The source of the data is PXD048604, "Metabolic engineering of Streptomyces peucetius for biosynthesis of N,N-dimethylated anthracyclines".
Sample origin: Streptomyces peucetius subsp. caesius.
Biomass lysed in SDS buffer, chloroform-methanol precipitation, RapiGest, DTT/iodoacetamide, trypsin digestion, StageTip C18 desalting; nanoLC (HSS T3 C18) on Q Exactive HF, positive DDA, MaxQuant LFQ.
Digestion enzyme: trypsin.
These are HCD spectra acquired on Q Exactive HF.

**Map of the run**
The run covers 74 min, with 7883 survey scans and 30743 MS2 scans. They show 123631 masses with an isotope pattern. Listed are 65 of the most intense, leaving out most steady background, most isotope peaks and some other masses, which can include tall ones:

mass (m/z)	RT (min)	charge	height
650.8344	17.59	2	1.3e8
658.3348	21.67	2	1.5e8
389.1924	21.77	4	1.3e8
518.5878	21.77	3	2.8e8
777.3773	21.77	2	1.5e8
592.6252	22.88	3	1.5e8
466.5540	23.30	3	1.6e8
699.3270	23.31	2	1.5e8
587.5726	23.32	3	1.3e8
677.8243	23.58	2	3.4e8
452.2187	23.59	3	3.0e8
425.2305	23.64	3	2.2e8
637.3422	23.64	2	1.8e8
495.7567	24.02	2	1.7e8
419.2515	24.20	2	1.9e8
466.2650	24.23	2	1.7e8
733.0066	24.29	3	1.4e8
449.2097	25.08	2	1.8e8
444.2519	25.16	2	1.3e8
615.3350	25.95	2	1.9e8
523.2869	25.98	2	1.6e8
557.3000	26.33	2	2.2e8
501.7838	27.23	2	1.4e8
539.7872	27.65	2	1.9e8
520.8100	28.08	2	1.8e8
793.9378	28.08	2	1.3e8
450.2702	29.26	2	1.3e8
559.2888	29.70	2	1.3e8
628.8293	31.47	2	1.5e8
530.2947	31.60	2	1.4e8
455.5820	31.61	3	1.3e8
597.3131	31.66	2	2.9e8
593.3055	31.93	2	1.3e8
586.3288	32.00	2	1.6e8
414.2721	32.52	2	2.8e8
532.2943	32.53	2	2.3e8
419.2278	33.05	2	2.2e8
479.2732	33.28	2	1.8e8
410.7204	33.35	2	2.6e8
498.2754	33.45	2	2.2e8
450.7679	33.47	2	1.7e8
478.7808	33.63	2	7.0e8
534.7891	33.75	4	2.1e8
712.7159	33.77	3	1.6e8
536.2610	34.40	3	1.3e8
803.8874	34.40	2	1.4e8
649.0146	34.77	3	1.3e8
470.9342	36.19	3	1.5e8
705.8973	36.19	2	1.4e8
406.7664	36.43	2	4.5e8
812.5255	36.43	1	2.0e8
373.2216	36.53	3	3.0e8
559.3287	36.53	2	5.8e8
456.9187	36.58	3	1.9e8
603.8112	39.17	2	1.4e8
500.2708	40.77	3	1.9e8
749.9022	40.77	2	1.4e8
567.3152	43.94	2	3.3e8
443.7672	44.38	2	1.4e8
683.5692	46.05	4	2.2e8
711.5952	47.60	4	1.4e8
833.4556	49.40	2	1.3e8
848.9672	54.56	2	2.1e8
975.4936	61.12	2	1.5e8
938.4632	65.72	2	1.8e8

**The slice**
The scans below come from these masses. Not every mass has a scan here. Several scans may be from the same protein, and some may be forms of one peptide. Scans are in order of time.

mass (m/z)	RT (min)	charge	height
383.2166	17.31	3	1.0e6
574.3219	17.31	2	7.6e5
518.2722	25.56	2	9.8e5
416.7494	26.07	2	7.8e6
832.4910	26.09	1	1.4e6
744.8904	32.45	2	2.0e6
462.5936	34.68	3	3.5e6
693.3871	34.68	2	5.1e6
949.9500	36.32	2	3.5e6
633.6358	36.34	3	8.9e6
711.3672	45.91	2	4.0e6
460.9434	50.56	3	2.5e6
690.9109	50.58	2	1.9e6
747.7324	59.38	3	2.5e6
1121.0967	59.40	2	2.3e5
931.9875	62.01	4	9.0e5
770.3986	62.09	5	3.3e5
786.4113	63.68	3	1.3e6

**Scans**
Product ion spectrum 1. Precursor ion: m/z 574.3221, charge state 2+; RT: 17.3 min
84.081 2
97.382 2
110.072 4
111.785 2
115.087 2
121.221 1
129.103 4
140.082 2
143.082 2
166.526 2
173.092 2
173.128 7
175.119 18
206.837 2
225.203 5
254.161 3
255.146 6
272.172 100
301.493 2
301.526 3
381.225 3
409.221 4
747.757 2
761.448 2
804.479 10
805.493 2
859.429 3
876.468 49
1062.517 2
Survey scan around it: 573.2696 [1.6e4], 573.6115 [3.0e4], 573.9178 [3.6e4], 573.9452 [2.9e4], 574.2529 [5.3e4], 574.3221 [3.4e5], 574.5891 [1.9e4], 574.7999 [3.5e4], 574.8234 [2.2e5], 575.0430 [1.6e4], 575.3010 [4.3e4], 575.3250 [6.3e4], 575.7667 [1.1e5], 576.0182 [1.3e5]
First choice: TAVHPVRDPR, confident
Matched peaks: imm(H) 110.072 | b2 173.092 | y1 175.119 | y2-H2O 254.161 | y2-NH3 255.146 | y2 272.172 | b7 2+ 381.225 | b4 409.221 | b7 761.448 | b8 876.468

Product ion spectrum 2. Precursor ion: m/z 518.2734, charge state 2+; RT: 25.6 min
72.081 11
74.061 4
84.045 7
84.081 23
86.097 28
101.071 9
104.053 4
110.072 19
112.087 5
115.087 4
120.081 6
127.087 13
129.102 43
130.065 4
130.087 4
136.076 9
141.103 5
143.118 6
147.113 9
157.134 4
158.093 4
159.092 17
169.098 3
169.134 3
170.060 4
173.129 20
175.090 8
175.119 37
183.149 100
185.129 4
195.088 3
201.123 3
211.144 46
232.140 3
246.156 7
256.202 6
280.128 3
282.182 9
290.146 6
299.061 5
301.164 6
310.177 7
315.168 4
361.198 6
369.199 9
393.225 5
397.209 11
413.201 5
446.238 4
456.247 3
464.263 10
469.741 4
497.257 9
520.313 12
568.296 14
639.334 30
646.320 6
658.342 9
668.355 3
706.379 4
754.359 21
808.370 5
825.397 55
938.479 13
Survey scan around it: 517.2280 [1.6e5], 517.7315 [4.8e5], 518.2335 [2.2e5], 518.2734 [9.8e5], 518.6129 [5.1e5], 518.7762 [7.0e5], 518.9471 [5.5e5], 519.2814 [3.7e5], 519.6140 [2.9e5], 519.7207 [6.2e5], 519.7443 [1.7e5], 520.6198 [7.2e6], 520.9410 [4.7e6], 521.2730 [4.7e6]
First choice: PLADAAQGHR, confident
Matched peaks: imm(Q-NH3) 84.045 | imm(L/I) 86.097 | imm(Q) 101.071 | imm(H) 110.072 | imm(R-NH3) 112.087 | int(LA-CO) 157.134 | y1-NH3 158.093 | y1 175.119 | a2 183.149 | int(LA) 185.129 | int(GH) 195.088 | b2 211.144 | b3 282.182 | y3 369.199 | b4 397.209 | y8 2+ 413.201 | y9 2+ 469.741 | y4 497.257 | y5 568.296 | y6 639.334 | y7 754.359 | y8-NH3 808.370 | y8 825.397 | y9 938.479

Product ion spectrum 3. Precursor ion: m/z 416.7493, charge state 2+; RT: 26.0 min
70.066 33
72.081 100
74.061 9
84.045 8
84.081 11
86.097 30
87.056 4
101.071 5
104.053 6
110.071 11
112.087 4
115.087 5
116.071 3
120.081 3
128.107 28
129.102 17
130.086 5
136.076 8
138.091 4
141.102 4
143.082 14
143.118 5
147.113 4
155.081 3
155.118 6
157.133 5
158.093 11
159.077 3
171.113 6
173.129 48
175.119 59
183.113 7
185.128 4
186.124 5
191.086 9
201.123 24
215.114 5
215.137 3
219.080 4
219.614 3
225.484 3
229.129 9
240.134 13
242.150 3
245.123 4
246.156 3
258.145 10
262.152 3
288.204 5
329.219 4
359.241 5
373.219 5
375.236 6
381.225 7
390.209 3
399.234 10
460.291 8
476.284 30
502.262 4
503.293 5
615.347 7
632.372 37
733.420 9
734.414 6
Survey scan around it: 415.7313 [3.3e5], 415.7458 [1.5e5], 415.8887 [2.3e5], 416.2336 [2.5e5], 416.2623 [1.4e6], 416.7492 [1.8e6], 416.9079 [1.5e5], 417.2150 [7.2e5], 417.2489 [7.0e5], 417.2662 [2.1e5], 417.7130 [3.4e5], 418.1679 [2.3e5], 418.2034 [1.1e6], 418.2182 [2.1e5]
First choice: VTGVTLSR, confident
Matched peaks: imm(V) 72.081 | imm(T) 74.061 | imm(L/I) 86.097 | imm(R-NH3) 112.087 | y1-NH3 158.093 | int(TG) 159.077 | a2 173.129 | y1 175.119 | b2-H2O 183.113 | b2 201.123 | int(TL) 215.137 | b3-H2O 240.134 | y2-NH3 245.123 | b3 258.145 | y2 262.152 | y3 375.236 | y4 476.284 | y6-NH3 615.347 | y6 632.372 | y7 733.420

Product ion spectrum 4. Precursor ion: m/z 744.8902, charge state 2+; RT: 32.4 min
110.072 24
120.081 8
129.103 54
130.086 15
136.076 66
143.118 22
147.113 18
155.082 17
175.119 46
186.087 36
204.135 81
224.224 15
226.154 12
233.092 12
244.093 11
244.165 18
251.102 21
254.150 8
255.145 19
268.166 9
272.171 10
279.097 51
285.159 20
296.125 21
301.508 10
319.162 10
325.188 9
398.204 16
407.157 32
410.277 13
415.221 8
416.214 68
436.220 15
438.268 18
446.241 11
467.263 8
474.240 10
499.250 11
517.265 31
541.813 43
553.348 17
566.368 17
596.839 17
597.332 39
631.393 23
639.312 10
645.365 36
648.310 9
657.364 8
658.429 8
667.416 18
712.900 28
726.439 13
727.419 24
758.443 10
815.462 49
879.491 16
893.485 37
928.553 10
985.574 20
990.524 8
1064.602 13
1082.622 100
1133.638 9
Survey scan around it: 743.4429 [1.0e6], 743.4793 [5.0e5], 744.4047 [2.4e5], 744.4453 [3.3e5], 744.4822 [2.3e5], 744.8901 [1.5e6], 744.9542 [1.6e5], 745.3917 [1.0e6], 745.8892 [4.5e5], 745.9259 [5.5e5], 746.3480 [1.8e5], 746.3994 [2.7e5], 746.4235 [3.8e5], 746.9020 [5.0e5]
First choice: YDQPGLGLKTPDGK, confident
Matched peaks: y1-H2O 129.103 | y1-NH3 130.086 | imm(Y) 136.076 | y1 147.113 | int(PG) 155.082 | y2 204.135 | int(DQ) 244.093 | a2 251.102 | int(PGL) 268.166 | b2 279.097 | y3 319.162 | int(PGLG) 325.188 | y4-H2O 398.204 | b3 407.157 | y4 416.214 | int(PGLGL) 438.268 | y5-H2O 499.250 | y5 517.265 | y11 2+ 541.813 | int(PGLGLK) 566.368 | y12-H2O 2+ 596.839 | y12-NH3 2+ 597.332 | y6 645.365 | y7 758.443 | y8 815.462 | y9 928.553 | y10 985.574 | y11-H2O 1064.602 | y11 1082.622

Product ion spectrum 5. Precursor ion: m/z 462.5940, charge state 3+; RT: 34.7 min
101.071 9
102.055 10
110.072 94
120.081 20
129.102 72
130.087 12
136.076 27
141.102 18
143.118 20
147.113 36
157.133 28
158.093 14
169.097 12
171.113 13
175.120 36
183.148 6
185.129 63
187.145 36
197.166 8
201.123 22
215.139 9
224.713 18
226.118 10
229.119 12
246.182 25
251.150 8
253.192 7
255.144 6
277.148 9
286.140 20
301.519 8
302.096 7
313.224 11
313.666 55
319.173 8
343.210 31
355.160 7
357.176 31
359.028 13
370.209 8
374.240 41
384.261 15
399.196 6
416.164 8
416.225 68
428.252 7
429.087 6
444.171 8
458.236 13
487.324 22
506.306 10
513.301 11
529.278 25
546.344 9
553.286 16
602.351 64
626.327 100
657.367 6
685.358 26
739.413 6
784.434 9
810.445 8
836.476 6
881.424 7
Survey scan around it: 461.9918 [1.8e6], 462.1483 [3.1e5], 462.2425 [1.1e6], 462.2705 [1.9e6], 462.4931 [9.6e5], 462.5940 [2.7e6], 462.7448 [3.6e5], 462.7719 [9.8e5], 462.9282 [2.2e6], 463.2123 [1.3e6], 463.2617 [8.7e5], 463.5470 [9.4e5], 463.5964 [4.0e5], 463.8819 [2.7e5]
First choice: KLAAEN(+0.98)GVDLGAVK, probable
Matched peaks: imm(E) 102.055 | y1-H2O 129.102 | y1-NH3 130.087 | y1 147.113 | y2 246.182 | int(DLG) 286.140 | int(EN(+0.98)G) 302.096 | b3 313.224 | int(DLGA) 357.176 | y4 374.240 | b4 384.261 | y5 487.324 | b5 513.301 | y6 602.351 | b7 685.358

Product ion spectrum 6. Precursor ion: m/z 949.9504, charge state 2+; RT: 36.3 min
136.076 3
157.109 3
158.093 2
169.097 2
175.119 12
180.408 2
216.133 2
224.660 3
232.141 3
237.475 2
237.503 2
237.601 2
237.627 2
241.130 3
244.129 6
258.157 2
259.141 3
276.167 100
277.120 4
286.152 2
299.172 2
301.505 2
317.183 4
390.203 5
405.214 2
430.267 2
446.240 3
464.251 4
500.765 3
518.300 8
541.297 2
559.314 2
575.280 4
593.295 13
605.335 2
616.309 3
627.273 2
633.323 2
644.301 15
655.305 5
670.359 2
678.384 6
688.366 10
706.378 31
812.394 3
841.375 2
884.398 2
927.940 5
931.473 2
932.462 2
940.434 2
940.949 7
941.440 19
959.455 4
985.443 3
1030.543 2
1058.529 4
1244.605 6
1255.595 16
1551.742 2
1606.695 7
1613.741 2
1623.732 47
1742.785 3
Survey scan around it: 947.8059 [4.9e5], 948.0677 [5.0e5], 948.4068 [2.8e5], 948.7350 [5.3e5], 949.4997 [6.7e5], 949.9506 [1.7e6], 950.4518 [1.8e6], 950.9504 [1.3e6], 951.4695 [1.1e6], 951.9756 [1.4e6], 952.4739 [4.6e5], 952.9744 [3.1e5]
First choice: REAGTEPAFVGEYTDTR, confident
Matched peaks: imm(Y) 136.076 | y1-H2O 157.109 | y1-NH3 158.093 | int(PA) 169.097 | y1 175.119 | a2 258.157 | y2-NH3 259.141 | y2 276.167 | b2 286.152 | a6 616.309 | b6-NH3 627.273 | b6 644.301 | y5 655.305 | b8 812.394 | y7 841.375 | y8 940.434 | parent-H2O 2+ 940.949 | parent-NH3 2+ 941.440 | b9 959.455 | b10 1058.529 | b12 1244.605 | y11 1255.595 | b15-NH3 1606.695 | y15 1613.741 | b15 1623.732 | y16 1742.785

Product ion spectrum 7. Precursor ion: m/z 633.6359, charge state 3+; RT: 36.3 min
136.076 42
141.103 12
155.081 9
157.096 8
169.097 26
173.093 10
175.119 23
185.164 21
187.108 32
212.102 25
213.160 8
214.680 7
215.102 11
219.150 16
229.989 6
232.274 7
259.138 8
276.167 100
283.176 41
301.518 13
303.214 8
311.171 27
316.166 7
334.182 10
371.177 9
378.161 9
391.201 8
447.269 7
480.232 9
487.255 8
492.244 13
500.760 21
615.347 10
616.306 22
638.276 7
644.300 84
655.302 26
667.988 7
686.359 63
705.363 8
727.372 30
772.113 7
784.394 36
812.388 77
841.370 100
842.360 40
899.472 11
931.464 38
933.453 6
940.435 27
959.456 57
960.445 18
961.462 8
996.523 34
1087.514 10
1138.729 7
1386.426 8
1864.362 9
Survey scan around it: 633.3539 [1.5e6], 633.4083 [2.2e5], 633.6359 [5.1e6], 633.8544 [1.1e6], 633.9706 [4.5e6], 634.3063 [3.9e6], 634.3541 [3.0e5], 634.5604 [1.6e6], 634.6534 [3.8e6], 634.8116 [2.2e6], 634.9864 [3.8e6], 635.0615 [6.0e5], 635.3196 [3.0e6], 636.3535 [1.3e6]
The same neutral mass as scan 6, in a different charge state and at about the same time. Shared peaks include scan 6's b6, b8, b9, y1, y2, y5, y7 and y8.
First choice: REAGTEPAFVGEYTDTR, confident
Matched peaks: imm(Y) 136.076 | int(PA-CO) 141.103 | int(VG) 157.096 | int(PA) 169.097 | y1 175.119 | y2-NH3 259.138 | y2 276.167 | int(PAF) 316.166 | b7 2+ 371.177 | b9 2+ 480.232 | y4 492.244 | a6 616.306 | y5-NH3 638.276 | b6 644.300 | y5 655.302 | a8 784.394 | b8 812.388 | y7 841.370 | a9 931.464 | y8 940.435 | b9 959.456 | y9 1087.514

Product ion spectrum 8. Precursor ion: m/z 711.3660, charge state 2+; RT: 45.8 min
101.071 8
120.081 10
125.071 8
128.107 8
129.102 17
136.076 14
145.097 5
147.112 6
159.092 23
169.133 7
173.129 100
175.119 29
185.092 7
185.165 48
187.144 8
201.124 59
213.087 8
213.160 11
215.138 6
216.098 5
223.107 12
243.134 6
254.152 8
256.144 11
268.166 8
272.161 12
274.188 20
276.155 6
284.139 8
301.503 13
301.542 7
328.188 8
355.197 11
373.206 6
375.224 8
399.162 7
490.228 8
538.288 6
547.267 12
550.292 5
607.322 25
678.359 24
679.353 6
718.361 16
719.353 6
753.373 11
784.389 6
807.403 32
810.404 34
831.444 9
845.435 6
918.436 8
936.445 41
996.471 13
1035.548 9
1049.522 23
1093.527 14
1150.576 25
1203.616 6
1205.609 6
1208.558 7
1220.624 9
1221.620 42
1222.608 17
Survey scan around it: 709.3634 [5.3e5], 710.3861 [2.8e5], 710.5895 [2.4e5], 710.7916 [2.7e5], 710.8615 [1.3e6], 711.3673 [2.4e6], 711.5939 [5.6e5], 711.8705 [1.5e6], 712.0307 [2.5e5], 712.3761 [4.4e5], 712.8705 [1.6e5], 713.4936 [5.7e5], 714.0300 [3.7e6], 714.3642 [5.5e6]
First choice: TVATLEEAGFEVR, confident
Matched peaks: imm(F) 120.081 | a2 173.129 | y1 175.119 | int(TL-CO) 187.144 | b2 201.124 | int(TL) 215.138 | int(LE) 243.134 | b3-H2O 254.152 | b3 272.161 | y2 274.188 | b4-H2O 355.197 | b4 373.206 | y5 607.322 | y6 678.359 | y7 807.403 | y8-H2O 918.436 | y8 936.445 | y9 1049.522 | y10 1150.576 | y11 1221.620

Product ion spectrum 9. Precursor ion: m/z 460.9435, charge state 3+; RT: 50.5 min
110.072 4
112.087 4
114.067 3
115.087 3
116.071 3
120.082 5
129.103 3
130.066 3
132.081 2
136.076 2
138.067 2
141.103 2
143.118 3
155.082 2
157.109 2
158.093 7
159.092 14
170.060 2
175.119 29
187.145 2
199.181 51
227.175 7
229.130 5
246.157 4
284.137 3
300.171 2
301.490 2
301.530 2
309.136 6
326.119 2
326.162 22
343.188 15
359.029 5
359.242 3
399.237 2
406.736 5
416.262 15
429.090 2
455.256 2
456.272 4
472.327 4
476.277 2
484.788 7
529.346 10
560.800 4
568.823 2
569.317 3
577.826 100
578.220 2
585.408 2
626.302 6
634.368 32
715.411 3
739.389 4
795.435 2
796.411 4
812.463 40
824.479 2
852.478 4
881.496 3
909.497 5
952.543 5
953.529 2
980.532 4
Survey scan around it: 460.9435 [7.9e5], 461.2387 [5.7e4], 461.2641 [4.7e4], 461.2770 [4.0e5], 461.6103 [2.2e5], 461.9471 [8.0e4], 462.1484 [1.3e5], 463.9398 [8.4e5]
First choice: LLWRPGELGLAR, confident
Matched peaks: imm(R-NH3) 112.087 | int(PG) 155.082 | y1-H2O 157.109 | y1-NH3 158.093 | imm(W) 159.092 | y1 175.119 | a2 199.181 | b2 227.175 | y2-NH3 229.130 | y2 246.157 | int(LW) 300.171 | int(WR) 343.188 | y3 359.242 | y4-NH3 399.237 | y8 2+ 406.736 | y4 416.262 | int(LWR) 456.272 | y9-NH3 2+ 476.277 | y9 2+ 484.788 | y5 529.346 | y10-H2O 2+ 568.823 | y10-NH3 2+ 569.317 | y10 2+ 577.826 | y11 2+ 634.368 | y7 715.411 | y8-NH3 795.435 | y8 812.463 | a7 824.479 | b7 852.478

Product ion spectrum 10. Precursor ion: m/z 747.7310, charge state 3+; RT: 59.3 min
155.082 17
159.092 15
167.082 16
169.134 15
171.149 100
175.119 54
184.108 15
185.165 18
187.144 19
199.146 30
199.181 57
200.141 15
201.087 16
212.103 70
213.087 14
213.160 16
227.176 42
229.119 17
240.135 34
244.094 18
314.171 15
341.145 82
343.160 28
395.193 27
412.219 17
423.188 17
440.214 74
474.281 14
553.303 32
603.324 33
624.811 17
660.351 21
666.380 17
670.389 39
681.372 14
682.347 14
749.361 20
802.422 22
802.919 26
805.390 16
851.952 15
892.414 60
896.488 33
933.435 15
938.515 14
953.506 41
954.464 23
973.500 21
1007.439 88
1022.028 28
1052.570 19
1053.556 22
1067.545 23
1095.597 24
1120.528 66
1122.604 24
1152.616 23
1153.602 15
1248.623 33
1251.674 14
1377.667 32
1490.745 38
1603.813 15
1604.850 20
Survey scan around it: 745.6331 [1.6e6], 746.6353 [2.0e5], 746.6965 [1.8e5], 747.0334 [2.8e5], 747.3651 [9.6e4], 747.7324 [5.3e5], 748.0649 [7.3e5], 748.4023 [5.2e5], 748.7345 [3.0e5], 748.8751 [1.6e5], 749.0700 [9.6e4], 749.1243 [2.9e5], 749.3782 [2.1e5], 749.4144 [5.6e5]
First choice: VVPNEVILEKIDSSDEWIR, confident
Matched peaks: imm(W) 159.092 | a2 171.149 | y1 175.119 | b2 199.146 | int(PNE) 341.145 | int(NEV) 343.160 | int(VPNE) 440.214 | y3 474.281 | y4 603.324 | y10 2+ 624.811 | b12-H2O 2+ 666.380 | y13 2+ 802.422 | y13 2+ 13C 802.919 | y6 805.390 | y14 2+ 851.952 | y7 892.414 | y16 2+ 973.500 | y8 1007.439 | y17 2+ 1022.028 | y9 1120.528 | y10 1248.623 | y11 1377.667 | y12 1490.745 | y13 1603.813

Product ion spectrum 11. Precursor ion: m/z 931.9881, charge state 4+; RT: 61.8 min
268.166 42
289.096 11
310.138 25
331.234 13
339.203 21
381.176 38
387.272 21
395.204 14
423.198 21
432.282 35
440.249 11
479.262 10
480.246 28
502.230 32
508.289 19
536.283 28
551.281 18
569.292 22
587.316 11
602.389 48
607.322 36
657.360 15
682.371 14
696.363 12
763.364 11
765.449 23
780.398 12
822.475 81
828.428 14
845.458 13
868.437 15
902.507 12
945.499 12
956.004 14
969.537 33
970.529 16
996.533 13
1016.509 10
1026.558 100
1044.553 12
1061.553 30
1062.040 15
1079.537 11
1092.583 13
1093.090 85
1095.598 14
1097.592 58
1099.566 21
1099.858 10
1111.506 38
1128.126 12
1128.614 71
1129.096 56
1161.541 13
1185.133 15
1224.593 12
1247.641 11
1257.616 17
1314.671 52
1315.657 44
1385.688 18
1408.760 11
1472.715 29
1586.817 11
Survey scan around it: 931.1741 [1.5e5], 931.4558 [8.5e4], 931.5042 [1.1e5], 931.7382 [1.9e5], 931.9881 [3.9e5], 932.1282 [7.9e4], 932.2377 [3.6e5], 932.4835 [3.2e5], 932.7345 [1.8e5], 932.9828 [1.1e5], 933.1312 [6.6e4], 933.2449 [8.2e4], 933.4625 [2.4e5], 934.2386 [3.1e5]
First choice: QTPAVATEIADKVGAGKPAAFDISAGC(+57.02)AGFGYGLTLAK picked at isotope +1, probable
Matched peaks: int(PAV) 268.166 | int(AGC(+57.02)) 289.096 | b3-NH3 310.138 | y3 331.234 | int(PAVA) 339.203 | b4-NH3 381.176 | y4 432.282 | int(PAVAT) 440.249 | b5-H2O 479.262 | b5-NH3 480.246 | int(PAAFD) 502.230 | b6-NH3 551.281 | int(PAVATE) 569.292 | y6 602.389 | b14-H2O 2+ 682.371 | y7 765.449 | b24 3+ 780.398 | y8 822.475 | y9 969.537 | y10 1026.558 | b22-NH3 2+ 1061.553 | b11-H2O 1079.537 | y11 1097.592 | y22-NH3 2+ 1099.566 | y12 1257.616 | y13 1314.671 | y14 1385.688 | y15 1472.715

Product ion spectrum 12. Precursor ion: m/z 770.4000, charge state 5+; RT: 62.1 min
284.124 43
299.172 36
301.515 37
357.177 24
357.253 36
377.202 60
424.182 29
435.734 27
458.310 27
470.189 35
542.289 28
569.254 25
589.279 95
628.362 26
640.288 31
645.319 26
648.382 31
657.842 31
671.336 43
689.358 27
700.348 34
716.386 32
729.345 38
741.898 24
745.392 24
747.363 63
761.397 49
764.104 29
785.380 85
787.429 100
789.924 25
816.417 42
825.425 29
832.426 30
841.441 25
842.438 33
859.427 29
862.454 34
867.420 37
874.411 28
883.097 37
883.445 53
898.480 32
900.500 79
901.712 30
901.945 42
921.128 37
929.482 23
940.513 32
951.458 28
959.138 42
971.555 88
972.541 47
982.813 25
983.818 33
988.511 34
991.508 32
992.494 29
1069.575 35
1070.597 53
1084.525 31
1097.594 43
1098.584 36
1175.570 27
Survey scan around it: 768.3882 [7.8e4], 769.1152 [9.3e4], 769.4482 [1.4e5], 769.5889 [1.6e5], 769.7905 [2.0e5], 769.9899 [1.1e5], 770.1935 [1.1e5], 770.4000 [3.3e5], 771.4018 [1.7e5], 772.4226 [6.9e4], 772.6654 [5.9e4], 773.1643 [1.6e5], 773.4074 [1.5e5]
First choice: unassigned

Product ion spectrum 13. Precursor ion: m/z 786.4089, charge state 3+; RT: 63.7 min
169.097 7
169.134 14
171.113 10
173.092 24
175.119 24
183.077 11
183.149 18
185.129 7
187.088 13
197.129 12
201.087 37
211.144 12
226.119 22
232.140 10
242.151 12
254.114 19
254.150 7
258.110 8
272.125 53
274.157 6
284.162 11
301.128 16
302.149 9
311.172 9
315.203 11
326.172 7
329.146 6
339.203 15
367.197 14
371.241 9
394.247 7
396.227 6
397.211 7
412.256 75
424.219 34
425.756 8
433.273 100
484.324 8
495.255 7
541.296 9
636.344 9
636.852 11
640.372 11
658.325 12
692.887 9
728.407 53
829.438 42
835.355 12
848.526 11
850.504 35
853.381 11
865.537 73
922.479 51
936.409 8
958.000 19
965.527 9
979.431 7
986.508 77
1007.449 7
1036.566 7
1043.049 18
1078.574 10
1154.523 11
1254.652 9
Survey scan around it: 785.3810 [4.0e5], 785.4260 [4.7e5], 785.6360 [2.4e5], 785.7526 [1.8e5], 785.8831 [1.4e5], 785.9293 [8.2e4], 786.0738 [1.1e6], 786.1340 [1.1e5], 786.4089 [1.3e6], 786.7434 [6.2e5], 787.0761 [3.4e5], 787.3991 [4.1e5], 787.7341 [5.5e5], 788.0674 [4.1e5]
First choice: EAALGAWSDALSGFDGPARLPVR picked at isotope +1, confident
Matched peaks: int(PA) 169.097 | int(PV-CO) 169.134 | int(LG) 171.113 | a2 173.092 | y1 175.119 | b2-H2O 183.077 | int(LP-CO) 183.149 | int(AL) 185.129 | int(PV) 197.129 | b2 201.087 | int(LP) 211.144 | int(GPA) 226.119 | int(ALG) 242.151 | b3-H2O 254.114 | b3 272.125 | b4-H2O 367.197 | y3 371.241 | b5-H2O 424.219 | y8 2+ 433.273 | y4 484.324 | b6-H2O 495.255 | y12 2+ 636.344 | y13 2+ 692.887 | y14 2+ 728.407 | y16 2+ 829.438 | y8 865.537 | y17 2+ 922.479 | y18 2+ 958.000 | y19 2+ 986.508 | y20 2+ 1043.049 | y21 2+ 1078.574 | y12-NH3 1254.652

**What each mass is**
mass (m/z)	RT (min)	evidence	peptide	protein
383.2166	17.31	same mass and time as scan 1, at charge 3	TAVHPVRDPR	Cyclopropane-fatty-acyl-phospholipid synthase family protein (A0ABY6I692)
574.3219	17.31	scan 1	TAVHPVRDPR	Cyclopropane-fatty-acyl-phospholipid synthase family protein (A0ABY6I692)
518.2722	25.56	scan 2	PLADAAQGHR	-
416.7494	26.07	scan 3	VTGVTLSR	Cyclopropane-fatty-acyl-phospholipid synthase family protein (A0ABY6I692)
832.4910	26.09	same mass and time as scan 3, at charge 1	VTGVTLSR	Cyclopropane-fatty-acyl-phospholipid synthase family protein (A0ABY6I692)
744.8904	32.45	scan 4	YDQPGLGLKTPDGK	-
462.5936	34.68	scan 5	KLAAEN(+0.98)GVDLGAVK	-
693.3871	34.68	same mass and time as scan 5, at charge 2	KLAAEN(+0.98)GVDLGAVK	-
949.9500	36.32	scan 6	REAGTEPAFVGEYTDTR	-
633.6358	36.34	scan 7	REAGTEPAFVGEYTDTR	-
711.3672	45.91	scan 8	TVATLEEAGFEVR	Cyclopropane-fatty-acyl-phospholipid synthase family protein (A0ABY6I692)
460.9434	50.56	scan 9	LLWRPGELGLAR	Cyclopropane-fatty-acyl-phospholipid synthase family protein (A0ABY6I692)
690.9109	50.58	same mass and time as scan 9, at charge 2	LLWRPGELGLAR	Cyclopropane-fatty-acyl-phospholipid synthase family protein (A0ABY6I692)
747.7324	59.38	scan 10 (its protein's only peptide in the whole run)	VVPNEVILEKIDSSDEWIR	fabH (rests on one peptide)
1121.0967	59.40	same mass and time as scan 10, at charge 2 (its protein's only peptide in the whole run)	VVPNEVILEKIDSSDEWIR	fabH (rests on one peptide)
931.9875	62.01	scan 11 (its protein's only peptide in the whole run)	QTPAVATEIADKVGAGKPAAFDISAGC(+57.02)AGFGYGLTLAK picked at isotope +1	fabH (rests on one peptide)
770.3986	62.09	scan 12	not assigned	-
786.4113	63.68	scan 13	EAALGAWSDALSGFDGPARLPVR picked at isotope +1	-

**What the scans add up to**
- Scans 1, 3, 8 and 9: 4 peptides of Cyclopropane-fatty-acyl-phospholipid synthase family protein (OGH68_14205, A0ABY6I692). These scans cover residues 51-62, 95-104, 223-230 and 336-348 of its 429 residues.
- Scans 10 and 11: 2 peptides of Beta-ketoacyl-[acyl-carrier-protein] synthase III (fabH, A0ABY6I4M9). These scans cover residues 26-44 and 96-133 of its 343 residues.